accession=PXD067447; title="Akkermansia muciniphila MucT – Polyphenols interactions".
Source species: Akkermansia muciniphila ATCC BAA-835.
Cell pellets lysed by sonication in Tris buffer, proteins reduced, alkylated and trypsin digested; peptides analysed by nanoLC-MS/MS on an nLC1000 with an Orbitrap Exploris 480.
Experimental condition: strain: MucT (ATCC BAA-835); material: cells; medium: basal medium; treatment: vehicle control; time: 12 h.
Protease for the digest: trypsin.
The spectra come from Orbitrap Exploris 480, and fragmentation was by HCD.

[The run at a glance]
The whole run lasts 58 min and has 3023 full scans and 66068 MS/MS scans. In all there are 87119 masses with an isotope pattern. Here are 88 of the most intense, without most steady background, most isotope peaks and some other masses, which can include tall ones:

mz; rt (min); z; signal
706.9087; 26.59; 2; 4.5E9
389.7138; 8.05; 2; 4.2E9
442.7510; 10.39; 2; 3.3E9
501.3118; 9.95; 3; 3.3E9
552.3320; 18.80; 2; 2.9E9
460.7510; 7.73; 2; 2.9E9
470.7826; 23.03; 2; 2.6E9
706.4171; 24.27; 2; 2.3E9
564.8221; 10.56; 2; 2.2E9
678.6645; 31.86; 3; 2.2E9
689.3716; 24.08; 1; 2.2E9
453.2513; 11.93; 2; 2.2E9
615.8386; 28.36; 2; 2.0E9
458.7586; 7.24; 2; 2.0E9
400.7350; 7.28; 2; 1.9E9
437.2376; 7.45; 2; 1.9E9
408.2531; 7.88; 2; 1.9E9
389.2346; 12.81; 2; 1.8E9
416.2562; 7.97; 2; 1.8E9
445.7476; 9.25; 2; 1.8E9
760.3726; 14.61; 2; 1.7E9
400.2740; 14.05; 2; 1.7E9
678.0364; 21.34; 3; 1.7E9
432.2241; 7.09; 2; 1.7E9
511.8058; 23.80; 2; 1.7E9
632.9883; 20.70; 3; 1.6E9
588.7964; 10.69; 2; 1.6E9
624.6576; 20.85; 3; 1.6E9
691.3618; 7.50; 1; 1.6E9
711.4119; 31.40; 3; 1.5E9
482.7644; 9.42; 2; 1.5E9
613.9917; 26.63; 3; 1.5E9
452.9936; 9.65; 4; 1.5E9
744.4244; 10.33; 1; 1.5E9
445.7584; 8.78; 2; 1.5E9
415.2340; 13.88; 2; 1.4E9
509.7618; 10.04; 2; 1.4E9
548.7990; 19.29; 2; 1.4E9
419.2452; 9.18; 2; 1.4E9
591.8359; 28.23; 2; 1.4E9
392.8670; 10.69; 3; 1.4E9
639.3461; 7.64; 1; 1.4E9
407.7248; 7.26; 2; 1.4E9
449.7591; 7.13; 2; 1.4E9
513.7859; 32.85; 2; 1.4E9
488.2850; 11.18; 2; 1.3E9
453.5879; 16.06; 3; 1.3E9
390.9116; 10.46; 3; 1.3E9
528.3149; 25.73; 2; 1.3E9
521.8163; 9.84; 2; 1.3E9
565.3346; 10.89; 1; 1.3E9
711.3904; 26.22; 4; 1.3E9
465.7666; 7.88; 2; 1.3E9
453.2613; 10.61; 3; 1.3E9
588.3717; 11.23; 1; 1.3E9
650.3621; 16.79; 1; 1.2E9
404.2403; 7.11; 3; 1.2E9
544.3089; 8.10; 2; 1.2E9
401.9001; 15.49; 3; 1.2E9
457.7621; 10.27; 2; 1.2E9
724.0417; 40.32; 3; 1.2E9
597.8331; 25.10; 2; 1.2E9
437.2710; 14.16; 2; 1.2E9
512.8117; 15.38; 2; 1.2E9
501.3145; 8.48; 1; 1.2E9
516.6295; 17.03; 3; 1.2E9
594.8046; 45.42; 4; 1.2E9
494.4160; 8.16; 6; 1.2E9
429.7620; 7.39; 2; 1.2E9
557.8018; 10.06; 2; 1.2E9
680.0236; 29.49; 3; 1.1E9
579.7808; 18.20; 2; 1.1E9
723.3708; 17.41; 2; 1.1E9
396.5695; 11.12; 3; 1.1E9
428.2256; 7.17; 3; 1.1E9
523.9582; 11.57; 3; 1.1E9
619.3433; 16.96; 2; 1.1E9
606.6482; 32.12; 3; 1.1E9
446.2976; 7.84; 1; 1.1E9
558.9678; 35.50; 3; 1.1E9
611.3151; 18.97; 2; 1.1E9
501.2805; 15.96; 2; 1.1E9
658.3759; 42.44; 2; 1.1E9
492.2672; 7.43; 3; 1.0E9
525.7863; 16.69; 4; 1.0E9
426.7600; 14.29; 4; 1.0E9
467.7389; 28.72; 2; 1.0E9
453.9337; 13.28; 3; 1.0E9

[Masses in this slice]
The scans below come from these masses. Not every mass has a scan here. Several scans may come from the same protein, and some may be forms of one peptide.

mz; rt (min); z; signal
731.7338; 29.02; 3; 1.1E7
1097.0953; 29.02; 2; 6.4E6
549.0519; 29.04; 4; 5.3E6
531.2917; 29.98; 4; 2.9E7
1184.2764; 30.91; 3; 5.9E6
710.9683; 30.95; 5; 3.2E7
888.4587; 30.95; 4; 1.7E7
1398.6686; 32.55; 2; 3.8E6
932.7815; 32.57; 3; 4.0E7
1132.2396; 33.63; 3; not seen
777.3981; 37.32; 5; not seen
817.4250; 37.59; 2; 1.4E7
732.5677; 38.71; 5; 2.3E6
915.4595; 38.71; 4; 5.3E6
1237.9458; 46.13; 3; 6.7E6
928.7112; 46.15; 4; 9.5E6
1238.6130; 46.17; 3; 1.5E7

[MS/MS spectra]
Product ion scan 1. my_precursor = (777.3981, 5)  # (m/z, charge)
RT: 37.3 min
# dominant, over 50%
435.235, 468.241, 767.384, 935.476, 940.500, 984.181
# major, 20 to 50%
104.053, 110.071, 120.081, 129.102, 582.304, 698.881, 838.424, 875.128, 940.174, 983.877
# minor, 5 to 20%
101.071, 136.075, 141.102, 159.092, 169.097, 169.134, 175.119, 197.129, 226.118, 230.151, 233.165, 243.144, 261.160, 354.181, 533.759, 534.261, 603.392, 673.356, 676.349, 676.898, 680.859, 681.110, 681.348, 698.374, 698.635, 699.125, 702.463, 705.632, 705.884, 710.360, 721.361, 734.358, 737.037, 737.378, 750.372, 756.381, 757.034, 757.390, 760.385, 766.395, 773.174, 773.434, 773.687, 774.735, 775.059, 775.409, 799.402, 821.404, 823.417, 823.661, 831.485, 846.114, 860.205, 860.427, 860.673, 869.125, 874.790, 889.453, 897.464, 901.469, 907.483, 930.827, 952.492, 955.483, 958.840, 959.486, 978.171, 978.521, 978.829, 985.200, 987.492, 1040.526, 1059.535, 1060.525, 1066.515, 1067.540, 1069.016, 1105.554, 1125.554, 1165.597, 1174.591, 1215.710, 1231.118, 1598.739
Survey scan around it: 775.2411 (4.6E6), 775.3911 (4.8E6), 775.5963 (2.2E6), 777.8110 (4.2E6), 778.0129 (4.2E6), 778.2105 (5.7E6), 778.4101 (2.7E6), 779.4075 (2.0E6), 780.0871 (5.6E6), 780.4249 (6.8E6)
Proposed peptide: LFTKLVEGITLHPIYN(-nh3)KWDEH(ox)SPVMPAGQFPYR (0.25); else LFTKLVEGITLHPIYN(-nh3)KW(ox)DEHSPVMPAGQFPYR (0.05)
The site of the modification is ambiguous.
Fragment matches for the leading candidate:
101.071  immonium Q
104.053  immonium M
110.071  immonium H
120.081  immonium F
136.075  immonium Y
141.102  PA-CO internal
159.092  immonium W
169.097  PA internal
169.134  PV-CO internal
175.119  y1
197.129  PV internal
226.118  N(-nh3)K internal
230.151  TK internal
233.165  a2
261.160  b2
435.235  y3
468.241  y8++
533.759  y9++
534.261  y9++ isotope
582.304  y4
603.392  b5
676.898  b12++
702.463  b6
710.360  y5
767.384  y6
821.404  y7-NH3
831.485  b7
838.424  y7
935.476  y8
1066.515  y9
1165.597  y10
1174.591  y30+++

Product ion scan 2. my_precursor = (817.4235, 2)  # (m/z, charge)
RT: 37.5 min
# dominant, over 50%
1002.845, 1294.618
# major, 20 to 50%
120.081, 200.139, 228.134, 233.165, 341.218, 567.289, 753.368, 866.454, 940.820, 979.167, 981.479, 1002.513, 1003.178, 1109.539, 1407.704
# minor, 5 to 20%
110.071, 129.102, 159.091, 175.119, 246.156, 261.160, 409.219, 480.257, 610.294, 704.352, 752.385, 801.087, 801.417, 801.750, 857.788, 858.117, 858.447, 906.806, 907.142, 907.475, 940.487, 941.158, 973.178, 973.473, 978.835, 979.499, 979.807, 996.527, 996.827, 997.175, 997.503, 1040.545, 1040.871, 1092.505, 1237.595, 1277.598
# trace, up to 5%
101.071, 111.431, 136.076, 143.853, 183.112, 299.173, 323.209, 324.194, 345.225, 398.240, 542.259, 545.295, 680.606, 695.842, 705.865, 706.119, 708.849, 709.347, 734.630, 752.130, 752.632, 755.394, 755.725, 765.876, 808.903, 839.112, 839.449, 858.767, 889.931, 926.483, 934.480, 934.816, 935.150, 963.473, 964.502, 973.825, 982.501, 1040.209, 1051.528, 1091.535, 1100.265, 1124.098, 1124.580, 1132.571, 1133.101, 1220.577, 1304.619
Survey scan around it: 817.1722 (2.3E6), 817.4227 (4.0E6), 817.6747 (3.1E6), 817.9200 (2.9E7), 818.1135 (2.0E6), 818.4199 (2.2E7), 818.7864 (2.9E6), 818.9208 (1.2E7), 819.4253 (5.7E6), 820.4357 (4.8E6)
Proposed peptide: no peptide assigned
Seems to contain ions of: NLLGQQDLWSAYAR, 2+, precursor 817.92. Ions: y1 175.119, b2 228.134, y2 246.156, b3 341.218, b4 398.240, y3 409.219, y4 480.257, y5 567.289, y6 753.368, y7 866.454, y8 981.479, y9 1109.539, y10 1237.595, y11 1294.618, y12 1407.704

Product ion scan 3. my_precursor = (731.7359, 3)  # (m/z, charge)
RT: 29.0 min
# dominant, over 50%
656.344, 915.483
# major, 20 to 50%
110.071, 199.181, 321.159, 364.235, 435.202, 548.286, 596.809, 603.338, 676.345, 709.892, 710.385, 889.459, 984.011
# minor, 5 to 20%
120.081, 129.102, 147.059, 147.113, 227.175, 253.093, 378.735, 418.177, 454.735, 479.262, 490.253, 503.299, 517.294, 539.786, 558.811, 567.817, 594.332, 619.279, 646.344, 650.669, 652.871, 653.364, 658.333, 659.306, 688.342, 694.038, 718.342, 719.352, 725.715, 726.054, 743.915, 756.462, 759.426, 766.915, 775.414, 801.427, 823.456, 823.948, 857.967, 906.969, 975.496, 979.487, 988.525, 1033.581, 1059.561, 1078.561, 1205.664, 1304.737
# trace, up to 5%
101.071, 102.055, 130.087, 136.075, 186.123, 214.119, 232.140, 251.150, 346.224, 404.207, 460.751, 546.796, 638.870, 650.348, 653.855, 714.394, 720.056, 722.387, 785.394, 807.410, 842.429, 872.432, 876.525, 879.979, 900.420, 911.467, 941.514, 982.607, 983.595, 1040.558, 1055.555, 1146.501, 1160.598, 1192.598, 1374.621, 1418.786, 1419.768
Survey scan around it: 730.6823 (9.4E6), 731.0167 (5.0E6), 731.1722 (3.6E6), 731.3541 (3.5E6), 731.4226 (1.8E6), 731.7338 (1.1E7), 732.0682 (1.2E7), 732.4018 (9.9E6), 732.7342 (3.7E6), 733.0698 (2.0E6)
Proposed peptide: LLHDLDRGLTAVNVQLNC(pam)K (0.90)
Fragment matches:
101.071  immonium Q
110.071  immonium H
129.102  y1-H2O
130.087  y1-NH3
147.113  y1
186.123  VN-CO internal
199.181  a2
214.119  VN internal
227.175  b2
251.150  LH internal
253.093  HD internal
321.159  y2
346.224  b3-H2O
364.235  b3
418.177  y3-NH3
435.202  y3
460.751  b8++
479.262  b4
517.294  b9++
548.286  y4
558.811  b10-H2O++
567.817  b10++
594.332  b11-H2O++
603.338  b11++
652.871  b12++
656.344  y17+++
676.345  y5
694.038  y18+++
709.892  b13++
726.054  precursor-NH3+++
743.915  y13++
759.426  b14++
775.414  y6
801.427  y14++
823.456  b15++
857.967  y15++
872.432  y7-NH3
889.459  y7
906.969  y16-NH3++
915.483  y16++
975.496  y17-NH3++
984.011  y17++
988.525  y8
1033.581  b9
1040.558  y18++
1059.561  y9
1205.664  b11
1304.737  b12
1418.786  b13

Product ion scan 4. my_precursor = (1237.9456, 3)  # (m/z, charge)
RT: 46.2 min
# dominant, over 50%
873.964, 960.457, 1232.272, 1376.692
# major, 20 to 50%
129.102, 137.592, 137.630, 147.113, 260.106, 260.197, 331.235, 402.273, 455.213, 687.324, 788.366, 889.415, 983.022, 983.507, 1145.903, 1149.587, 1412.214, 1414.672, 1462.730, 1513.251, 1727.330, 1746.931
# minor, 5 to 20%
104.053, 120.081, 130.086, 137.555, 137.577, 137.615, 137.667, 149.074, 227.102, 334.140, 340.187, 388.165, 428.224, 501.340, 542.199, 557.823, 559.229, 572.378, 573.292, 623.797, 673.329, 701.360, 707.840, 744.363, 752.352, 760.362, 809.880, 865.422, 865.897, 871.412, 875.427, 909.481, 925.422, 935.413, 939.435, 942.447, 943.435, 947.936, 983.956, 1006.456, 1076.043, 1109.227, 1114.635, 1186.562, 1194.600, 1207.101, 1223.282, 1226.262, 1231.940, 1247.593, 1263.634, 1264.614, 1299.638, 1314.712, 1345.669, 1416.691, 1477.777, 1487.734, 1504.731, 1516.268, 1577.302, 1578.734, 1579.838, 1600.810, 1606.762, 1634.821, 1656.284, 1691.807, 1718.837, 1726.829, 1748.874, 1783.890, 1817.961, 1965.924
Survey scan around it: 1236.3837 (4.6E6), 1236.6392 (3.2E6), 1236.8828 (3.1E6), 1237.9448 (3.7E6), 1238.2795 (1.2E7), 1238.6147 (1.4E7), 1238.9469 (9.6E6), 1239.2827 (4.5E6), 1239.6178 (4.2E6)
Proposed peptide: MQQGNKTTAPEIDFGEFAPATYAEWREAAVAALK (0.99)
Fragment matches:
104.053  immonium M
120.081  immonium F
129.102  y1-H2O
130.086  y1-NH3
147.113  y1
227.102  PE internal
260.106  b2
260.197  y2
331.235  y3
334.140  FGE internal
340.187  PEI internal
388.165  b3
402.273  y4
428.224  QGNK internal
455.213  PEID internal
501.340  y5
542.199  b5-NH3
557.823  y10++
559.229  b5
572.378  y6
687.324  b6
707.840  b13++
788.366  b7
809.880  b15++
865.897  b16-NH3++
871.412  b8-H2O
873.964  y16++
889.415  b8
909.481  y17++
939.435  b17-NH3++
942.447  b9-H2O
943.435  b9-NH3
947.936  b17++
960.457  b9
983.022  y18++
1076.043  y20++
1114.635  y10
1149.587  y21++
1186.562  b11
1207.101  y22++
1231.940  precursor-H2O+++
1232.272  precursor-NH3+++
1263.634  y23++
1299.638  b12
1314.712  y12
1376.692  y25++
1412.214  y26++
1414.672  b13
1462.730  y27++
1477.777  y13
1504.731  y28-NH3++
1513.251  y28++
1577.302  y29++
1726.829  b32++
1727.330  b32++ isotope
1746.931  y16
1817.961  y17
1965.924  b18

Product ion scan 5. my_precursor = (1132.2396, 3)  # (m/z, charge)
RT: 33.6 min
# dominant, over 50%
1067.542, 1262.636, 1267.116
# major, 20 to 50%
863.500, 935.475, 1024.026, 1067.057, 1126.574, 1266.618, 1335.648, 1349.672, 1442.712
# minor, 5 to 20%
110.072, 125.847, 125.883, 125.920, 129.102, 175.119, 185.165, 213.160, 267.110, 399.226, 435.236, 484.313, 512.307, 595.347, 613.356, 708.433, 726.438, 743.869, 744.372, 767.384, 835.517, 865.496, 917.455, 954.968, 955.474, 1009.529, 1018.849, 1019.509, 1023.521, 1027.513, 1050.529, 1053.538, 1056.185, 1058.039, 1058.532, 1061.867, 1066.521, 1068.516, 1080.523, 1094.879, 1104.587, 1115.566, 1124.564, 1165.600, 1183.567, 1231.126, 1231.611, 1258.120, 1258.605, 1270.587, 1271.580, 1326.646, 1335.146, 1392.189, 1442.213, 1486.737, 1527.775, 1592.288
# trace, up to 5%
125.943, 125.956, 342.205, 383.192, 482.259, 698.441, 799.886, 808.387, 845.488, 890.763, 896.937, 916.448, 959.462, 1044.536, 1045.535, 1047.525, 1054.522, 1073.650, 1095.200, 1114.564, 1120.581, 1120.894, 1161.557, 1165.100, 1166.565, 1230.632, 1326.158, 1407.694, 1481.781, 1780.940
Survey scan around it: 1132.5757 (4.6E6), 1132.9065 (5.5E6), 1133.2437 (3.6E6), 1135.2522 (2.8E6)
Proposed peptide: LVEGITLHPIYNKWDEHSPVMPAGQFPYR (0.99)
Fragment matches:
110.072  immonium H
175.119  y1
185.165  a2
213.160  b2
267.110  EH internal
342.205  b3
399.226  b4
435.236  y3
484.313  a5
512.307  b5
595.347  b6-H2O
613.356  b6
708.433  b7-H2O
726.438  b7
743.869  y13++
744.372  y13++ isotope
767.384  y6
799.886  y14-NH3++
808.387  y14++
845.488  b8-H2O
863.500  b8
935.475  y8
1023.521  b17++
1024.026  b17++ isotope
1058.039  b18-H2O++
1058.532  b18-NH3++
1066.521  y9
1067.057  b18++
1073.650  b10
1115.566  b19++
1126.574  precursor-NH3+++
1161.557  y19++
1165.100  b20++
1165.600  y10
1230.632  b21++
1258.120  y21-NH3++
1262.636  y11
1266.618  y21++
1267.116  y21++ isotope
1326.158  y22-H2O++
1326.646  y22-NH3++
1335.146  y22++
1349.672  y12
1442.213  y24++
1486.737  y13

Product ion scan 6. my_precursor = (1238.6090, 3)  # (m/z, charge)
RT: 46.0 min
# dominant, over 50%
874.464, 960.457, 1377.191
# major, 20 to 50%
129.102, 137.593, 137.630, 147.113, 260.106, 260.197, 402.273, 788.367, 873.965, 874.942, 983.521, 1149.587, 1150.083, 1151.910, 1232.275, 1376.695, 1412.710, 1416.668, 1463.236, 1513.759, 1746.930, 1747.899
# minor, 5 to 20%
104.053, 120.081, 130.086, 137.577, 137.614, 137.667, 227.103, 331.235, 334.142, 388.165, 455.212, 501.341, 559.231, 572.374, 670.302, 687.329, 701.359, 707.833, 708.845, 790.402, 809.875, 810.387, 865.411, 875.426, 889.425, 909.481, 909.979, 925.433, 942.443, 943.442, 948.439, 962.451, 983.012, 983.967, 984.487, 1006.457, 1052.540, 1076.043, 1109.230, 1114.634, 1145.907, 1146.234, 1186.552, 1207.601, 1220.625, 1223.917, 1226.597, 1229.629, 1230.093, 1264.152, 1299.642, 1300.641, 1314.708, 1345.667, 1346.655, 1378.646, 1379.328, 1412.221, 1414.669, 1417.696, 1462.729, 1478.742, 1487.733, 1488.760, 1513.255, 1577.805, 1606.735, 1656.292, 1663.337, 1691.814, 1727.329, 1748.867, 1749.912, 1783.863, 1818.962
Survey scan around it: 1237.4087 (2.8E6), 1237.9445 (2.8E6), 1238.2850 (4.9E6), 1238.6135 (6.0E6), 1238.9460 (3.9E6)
Proposed peptide: MQQGNKTTAP(ox)EVDFGEFAPATYAEWREAAVAALK (0.99)
Fragment matches:
104.053  immonium M
120.081  immonium F
129.102  y1-H2O
130.086  y1-NH3
147.113  y1
260.106  b2
260.197  y2
331.235  y3
334.142  FGE internal
388.165  b3
402.273  y4
501.341  y5
559.231  b5
572.374  y6
670.302  b6-NH3
687.329  b6
788.367  b7
873.965  y16++
874.464  y16++ isotope
889.425  b8
909.481  y17++
909.979  y17++ isotope
942.443  b9-H2O
943.442  b9-NH3
960.457  b9
983.012  y18++
1076.043  y20++
1114.634  y10
1149.587  y21++
1150.083  y21++ isotope
1314.708  y12
1416.668  b13
1746.930  y16

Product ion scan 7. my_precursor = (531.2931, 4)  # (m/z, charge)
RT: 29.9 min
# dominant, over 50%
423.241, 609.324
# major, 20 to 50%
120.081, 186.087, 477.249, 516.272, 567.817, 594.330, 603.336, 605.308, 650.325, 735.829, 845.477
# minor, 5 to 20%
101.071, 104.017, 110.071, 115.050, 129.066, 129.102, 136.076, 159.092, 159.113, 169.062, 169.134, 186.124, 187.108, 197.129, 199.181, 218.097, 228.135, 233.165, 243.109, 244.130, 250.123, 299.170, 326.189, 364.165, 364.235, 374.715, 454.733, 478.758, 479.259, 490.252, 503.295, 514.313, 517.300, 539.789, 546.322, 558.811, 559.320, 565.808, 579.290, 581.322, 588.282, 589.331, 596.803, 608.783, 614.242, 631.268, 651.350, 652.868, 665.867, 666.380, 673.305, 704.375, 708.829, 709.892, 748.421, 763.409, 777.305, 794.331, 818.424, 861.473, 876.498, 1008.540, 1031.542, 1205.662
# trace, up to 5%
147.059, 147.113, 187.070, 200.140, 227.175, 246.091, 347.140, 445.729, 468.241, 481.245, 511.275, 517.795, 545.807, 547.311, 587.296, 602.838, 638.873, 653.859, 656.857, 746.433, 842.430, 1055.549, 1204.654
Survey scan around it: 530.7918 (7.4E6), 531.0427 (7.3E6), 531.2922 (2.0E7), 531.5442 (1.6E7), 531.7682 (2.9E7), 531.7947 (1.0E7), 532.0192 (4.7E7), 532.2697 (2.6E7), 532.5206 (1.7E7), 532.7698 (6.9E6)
Compared with scan 3, this peptide measures about 71.04 Da lighter. Recurring here: scan 3's b4, b9++, b10++, b11, b11++, b12++, b13++ and y1. Shifted by that mass: that scan's y2 to 250.123, y3 to 364.165, y4 to 477.249, y5 to 605.308, y6 to 704.375.
Proposed peptide: LLHDLDRGLTAVNVQLNCK (0.99)
Fragment matches:
101.071  immonium Q
110.071  immonium H
129.102  y1-H2O
147.113  y1
199.181  a2
227.175  b2
250.123  y2
347.140  y3-NH3
364.165  y3
364.235  b3
423.241  b7-H2O++
477.249  y4
479.259  b4
517.300  b9++
558.811  b10-H2O++
567.817  b10++
588.282  y5-NH3
594.330  b11-H2O++
603.336  b11++
605.308  y5
652.868  b12++
704.375  y6
709.892  b13++
818.424  y7
1205.662  b11
Probable second peptide in the scan: AGAWMNYLSVGEPPHGGKPR, 4+, precursor 531.77. Ions: b2 129.066, y5 514.313, b6 631.268, y7 748.421, b7 794.331, y8 845.477, y10 1031.542

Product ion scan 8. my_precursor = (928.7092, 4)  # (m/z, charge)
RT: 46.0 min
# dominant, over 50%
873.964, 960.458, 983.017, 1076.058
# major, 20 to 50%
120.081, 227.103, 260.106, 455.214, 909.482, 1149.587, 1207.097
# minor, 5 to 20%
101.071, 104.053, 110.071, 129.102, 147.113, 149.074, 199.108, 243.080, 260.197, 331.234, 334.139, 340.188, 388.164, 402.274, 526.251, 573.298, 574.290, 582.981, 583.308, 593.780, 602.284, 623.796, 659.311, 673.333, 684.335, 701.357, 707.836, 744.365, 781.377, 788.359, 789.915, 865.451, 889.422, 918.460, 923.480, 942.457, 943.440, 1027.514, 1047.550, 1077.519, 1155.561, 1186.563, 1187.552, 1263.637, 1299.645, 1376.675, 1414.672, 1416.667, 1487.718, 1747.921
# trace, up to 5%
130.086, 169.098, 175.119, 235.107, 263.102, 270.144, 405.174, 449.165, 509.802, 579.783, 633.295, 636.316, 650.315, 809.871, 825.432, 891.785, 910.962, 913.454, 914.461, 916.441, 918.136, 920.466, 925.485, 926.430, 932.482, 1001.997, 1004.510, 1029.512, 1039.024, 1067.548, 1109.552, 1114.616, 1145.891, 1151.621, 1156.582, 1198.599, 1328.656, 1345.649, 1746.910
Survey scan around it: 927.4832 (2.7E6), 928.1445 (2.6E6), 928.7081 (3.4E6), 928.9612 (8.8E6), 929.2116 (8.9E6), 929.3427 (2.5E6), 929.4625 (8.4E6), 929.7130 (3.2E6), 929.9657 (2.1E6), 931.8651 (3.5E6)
The same neutral mass as scan 4, in a different charge state and at about the same time. Shared peaks include that scan's y16++, y17++, y18++, y20++, y21++, y22++, y23++ and y25++.
Proposed peptide: MQQGNKTTAPEIDFGEFAPATYAEWREAAVAALK (0.99)
Fragment matches:
101.071  immonium Q
104.053  immonium M
120.081  immonium F
129.102  y1-H2O
130.086  y1-NH3
147.113  y1
169.098  AP internal
199.108  PE-CO internal
227.103  PE internal
235.107  YA internal
243.080  b2-NH3
260.106  b2
260.197  y2
263.102  DF internal
270.144  TAP internal
331.234  y3
334.139  FGE internal
340.188  PEI internal
388.164  b3
402.274  y4
449.165  DFGE internal
455.214  PEID internal
582.981  y16+++
593.780  b11++
602.284  PEIDF internal
650.315  b12++
707.836  b13++
781.377  b14++
788.359  b7
789.915  y14++
809.871  b15++
825.432  y15++
865.451  y16-NH3++
873.964  y16++
889.422  b8
909.482  y17++
918.136  y25+++
942.457  b9-H2O
943.440  b9-NH3
960.458  b9
983.017  y18++
1039.024  y19-NH3++
1047.550  y19++
1067.548  y20-NH3++
1076.058  y20++
1114.616  y10
1149.587  y21++
1186.563  b11
1198.599  y22-NH3++
1207.097  y22++
1263.637  y23++
1299.645  b12
1376.675  y25++
1414.672  b13
1746.910  y16
1747.921  y16 isotope

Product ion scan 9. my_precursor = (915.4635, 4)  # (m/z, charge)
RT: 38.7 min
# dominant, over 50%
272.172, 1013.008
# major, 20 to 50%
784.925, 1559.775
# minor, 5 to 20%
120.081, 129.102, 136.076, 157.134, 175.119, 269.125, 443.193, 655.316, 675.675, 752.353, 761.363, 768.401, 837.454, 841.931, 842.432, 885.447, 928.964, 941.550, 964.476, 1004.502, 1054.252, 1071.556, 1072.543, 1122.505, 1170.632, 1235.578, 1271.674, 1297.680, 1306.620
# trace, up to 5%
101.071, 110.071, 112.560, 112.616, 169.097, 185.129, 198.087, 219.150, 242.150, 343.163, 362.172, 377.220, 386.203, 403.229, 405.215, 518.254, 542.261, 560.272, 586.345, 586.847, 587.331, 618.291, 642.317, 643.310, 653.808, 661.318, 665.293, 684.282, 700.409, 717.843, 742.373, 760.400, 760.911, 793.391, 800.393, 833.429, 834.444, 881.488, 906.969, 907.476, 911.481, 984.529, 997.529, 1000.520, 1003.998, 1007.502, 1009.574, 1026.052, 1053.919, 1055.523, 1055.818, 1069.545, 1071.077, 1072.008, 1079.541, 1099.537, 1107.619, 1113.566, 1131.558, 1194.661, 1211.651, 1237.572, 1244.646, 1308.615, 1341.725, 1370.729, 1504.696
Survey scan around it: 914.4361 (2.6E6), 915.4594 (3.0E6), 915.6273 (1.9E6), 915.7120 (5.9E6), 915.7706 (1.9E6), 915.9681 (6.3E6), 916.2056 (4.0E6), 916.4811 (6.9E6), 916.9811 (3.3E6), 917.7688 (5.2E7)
Proposed peptide: ALGYMEKPCEIAQSIPASSPEDFNAKLLHDLDR (0.90)
Fragment matches:
101.071  immonium Q
110.071  immonium H
120.081  immonium F
136.076  immonium Y
157.134  a2
175.119  y1
185.129  b2
242.150  b3
343.163  PASS internal
377.220  a4
386.203  y3-NH3
403.229  y3
405.215  b4
518.254  y4
618.291  b11++
653.808  b12++
655.316  y5
665.293  b6
675.675  y18+++
717.843  b13++
742.373  y20+++
752.353  b14-H2O++
761.363  b14++
768.401  y6
793.391  b7
833.429  y14-NH3++
841.931  y14++
842.432  y14++ isotope
881.488  y7
885.447  y15++
928.964  y16++
964.476  y17++
1003.998  y18-H2O++
1004.502  y18-NH3++
1009.574  y8
1013.008  y18++
1069.545  y19++
1122.505  b10
1194.661  y10
1235.578  b11
1306.620  b12
1341.725  y11
1504.696  b14-NH3
Probable second peptide in the scan: FDPTVTVSFHLTVDPR, 2+, precursor 915.97. Ions: y2 272.172, b5 560.272, b6 661.318, y7 837.454, y8 984.529, y9 1071.556, y10 1170.632, y11 1271.674, b14 1559.775

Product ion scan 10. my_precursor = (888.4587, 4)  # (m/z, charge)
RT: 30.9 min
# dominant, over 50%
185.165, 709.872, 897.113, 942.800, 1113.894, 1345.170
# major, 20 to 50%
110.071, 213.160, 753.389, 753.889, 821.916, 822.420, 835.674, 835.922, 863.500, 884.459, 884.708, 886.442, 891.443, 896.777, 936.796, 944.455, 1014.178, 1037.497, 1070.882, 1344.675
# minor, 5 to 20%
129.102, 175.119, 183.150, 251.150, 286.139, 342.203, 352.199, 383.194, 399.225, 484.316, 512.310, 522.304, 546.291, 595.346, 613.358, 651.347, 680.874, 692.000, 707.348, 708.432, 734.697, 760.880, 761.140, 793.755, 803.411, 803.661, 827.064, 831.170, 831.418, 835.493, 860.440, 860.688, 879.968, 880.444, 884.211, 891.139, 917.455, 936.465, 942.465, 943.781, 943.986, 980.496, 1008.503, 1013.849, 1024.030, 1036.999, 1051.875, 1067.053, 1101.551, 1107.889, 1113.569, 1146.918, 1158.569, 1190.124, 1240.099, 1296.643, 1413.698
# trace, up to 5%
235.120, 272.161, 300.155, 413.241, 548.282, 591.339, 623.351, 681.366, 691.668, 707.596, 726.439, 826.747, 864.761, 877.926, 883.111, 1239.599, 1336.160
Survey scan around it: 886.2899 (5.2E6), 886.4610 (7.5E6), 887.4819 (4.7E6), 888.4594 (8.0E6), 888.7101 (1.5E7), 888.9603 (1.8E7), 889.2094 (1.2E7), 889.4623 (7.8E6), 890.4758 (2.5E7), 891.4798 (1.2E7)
Compared with scan 5, the neutral mass is about 156.11 Da heavier. Shared peaks include that scan's b3, b4, b5, b6, b7, b8, b18++ and y1. Moved by the same mass, divided by the ion's charge: scan 5's y3 to 591.339 (y4 here), y13++ to 821.916 (y14++ here), y14++ to 886.442 (y15++ here), y19++ to 1239.599 (y20++ here), y21++ to 1344.675 (y22++ here).
Proposed peptide: LVEGITLHPIYNKWDEHSPVMPAGQFPYRR (0.98)
Fragment matches:
110.071  immonium H
175.119  y1
185.165  a2
213.160  b2
272.161  GIT internal
286.139  VEG internal
300.155  EGI internal
342.203  b3
352.199  TLH internal
399.225  b4
484.316  a5
512.310  b5
546.291  y9++
548.282  y14+++
591.339  y4
595.346  b6-H2O
613.358  b6
691.668  y17+++
692.000  y17+++ isotope
708.432  b7-H2O
709.872  y12++
726.439  b7
753.389  y13++
753.889  y13++ isotope
821.916  y14++
822.420  y14++ isotope
863.500  b8
877.926  y15-NH3++
884.211  precursor-NH3++++
884.459  precursor-NH3++++ isotope
884.708  precursor-NH3++++ 2nd isotope
886.442  y15++
896.777  y22+++
942.465  y23+++
1013.849  y25+++
1036.999  y17++
1037.497  y17++ isotope
1067.053  b18++
1113.569  y28+++
1239.599  y20++
1240.099  y20++ isotope
1336.160  y22-NH3++
1344.675  y22++

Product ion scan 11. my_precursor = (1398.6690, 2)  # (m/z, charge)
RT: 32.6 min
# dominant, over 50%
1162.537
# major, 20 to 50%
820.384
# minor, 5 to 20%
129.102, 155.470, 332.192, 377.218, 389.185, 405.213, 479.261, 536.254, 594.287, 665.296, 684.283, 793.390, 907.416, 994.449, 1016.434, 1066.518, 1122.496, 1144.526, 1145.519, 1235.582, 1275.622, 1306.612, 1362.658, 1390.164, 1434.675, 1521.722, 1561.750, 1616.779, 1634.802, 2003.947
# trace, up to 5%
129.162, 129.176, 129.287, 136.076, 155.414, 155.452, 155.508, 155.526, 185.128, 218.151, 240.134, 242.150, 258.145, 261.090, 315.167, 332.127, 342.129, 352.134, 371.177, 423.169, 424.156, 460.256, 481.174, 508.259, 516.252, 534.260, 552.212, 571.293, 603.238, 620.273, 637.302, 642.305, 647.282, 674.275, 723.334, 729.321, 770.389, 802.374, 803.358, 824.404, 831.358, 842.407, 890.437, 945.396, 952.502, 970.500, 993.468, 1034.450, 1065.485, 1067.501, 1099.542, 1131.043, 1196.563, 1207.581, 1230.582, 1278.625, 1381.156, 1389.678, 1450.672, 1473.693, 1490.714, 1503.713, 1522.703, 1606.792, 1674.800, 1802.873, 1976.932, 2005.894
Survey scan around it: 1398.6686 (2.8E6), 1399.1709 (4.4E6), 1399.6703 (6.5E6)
Compared with scan 9, this peptide measures about 862.50 Da lighter. Shared peaks include scan 9's b2, b3, b4, b6, b7, b10, b11 and b12.
Proposed peptide: ALGYMEKPCEIAQSIPASSPEDFNAK (0.99)
Fragment matches:
129.102  y1-H2O
136.076  immonium Y
185.128  b2
218.151  y2
240.134  EK-H2O internal
242.150  b3
258.145  EK internal
261.090  ME internal
315.167  y3-NH3
332.192  y3
342.129  PED internal
352.134  GYM internal
371.177  MEK-H2O internal
377.218  a4
389.185  MEK internal
405.213  b4
424.156  YME internal
479.261  y4
481.174  GYME internal
508.259  a5
536.254  b5
594.287  y5
603.238  PEDFN internal
637.302  a6
647.282  b6-H2O
665.296  b6
674.275  PEDFNA internal
723.334  y6
793.390  b7
802.374  y7-H2O
803.358  y7-NH3
820.384  y7
890.437  b8
907.416  y8
994.449  y9
1065.485  y10
1066.518  y20++
1122.496  b10
1131.043  y21++
1144.526  y11-H2O
1145.519  y11-NH3
1162.537  y11
1196.563  y22++
1207.581  a11
1235.582  b11
1275.622  y12
1278.625  a12
1306.612  b12
1362.658  y13
1390.164  precursor-NH3++
1434.675  b13
1473.693  y14-NH3
1490.714  y14
1503.713  b14-H2O
1521.722  b14
1561.750  y15
1606.792  a15
1616.779  b15-H2O
1634.802  b15
1802.873  b17
1976.932  b19
2003.947  y19

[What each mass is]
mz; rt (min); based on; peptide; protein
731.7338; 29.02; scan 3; LLHDLDRGLTAVNVQLNC(pam)K; Methylmalonyl-CoA mutase (B2UNS9)
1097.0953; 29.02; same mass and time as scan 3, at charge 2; LLHDLDRGLTAVNVQLNC(pam)K; Methylmalonyl-CoA mutase (B2UNS9)
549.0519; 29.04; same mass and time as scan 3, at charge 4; LLHDLDRGLTAVNVQLNC(pam)K; Methylmalonyl-CoA mutase (B2UNS9)
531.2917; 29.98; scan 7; LLHDLDRGLTAVNVQLNCK; Methylmalonyl-CoA mutase (B2UNS9)
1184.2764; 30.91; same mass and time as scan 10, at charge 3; LVEGITLHPIYNKWDEHSPVMPAGQFPYRR; Methylmalonyl-CoA mutase (B2UNS9)
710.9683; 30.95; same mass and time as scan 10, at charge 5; LVEGITLHPIYNKWDEHSPVMPAGQFPYRR; Methylmalonyl-CoA mutase (B2UNS9)
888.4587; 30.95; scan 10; LVEGITLHPIYNKWDEHSPVMPAGQFPYRR; Methylmalonyl-CoA mutase (B2UNS9)
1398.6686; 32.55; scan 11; ALGYMEKPCEIAQSIPASSPEDFNAK; Methylmalonyl-CoA mutase (B2UNS9)
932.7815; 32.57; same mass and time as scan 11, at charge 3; ALGYMEKPCEIAQSIPASSPEDFNAK; Methylmalonyl-CoA mutase (B2UNS9)
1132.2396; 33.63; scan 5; LVEGITLHPIYNKWDEHSPVMPAGQFPYR; Methylmalonyl-CoA mutase (B2UNS9)
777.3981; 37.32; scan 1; LFTKLVEGITLHPIYN(-nh3)KWDEH(ox)SPVMPAGQFPYR (only a guess); Methylmalonyl-CoA mutase (B2UNS9), if the peptide is right
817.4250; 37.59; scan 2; unassigned; -
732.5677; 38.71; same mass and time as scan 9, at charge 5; ALGYMEKPCEIAQSIPASSPEDFNAKLLHDLDR; Methylmalonyl-CoA mutase (B2UNS9)
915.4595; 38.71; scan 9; ALGYMEKPCEIAQSIPASSPEDFNAKLLHDLDR; Methylmalonyl-CoA mutase (B2UNS9)
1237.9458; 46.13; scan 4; MQQGNKTTAPEIDFGEFAPATYAEWREAAVAALK; Methylmalonyl-CoA mutase (B2UNS9)
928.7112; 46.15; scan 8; MQQGNKTTAPEIDFGEFAPATYAEWREAAVAALK; Methylmalonyl-CoA mutase (B2UNS9)
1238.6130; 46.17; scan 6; MQQGNKTTAP(ox)EVDFGEFAPATYAEWREAAVAALK; a variant or close relative of Methylmalonyl-CoA mutase (B2UNS9)

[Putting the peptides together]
- Scans 3, 4, 5, 6, 7, 8, 9, 10 and 11: 7 peptides of Methylmalonyl-CoA mutase (Amuc_1984, B2UNS9) or of its close relatives. Scan 1 may belong here too.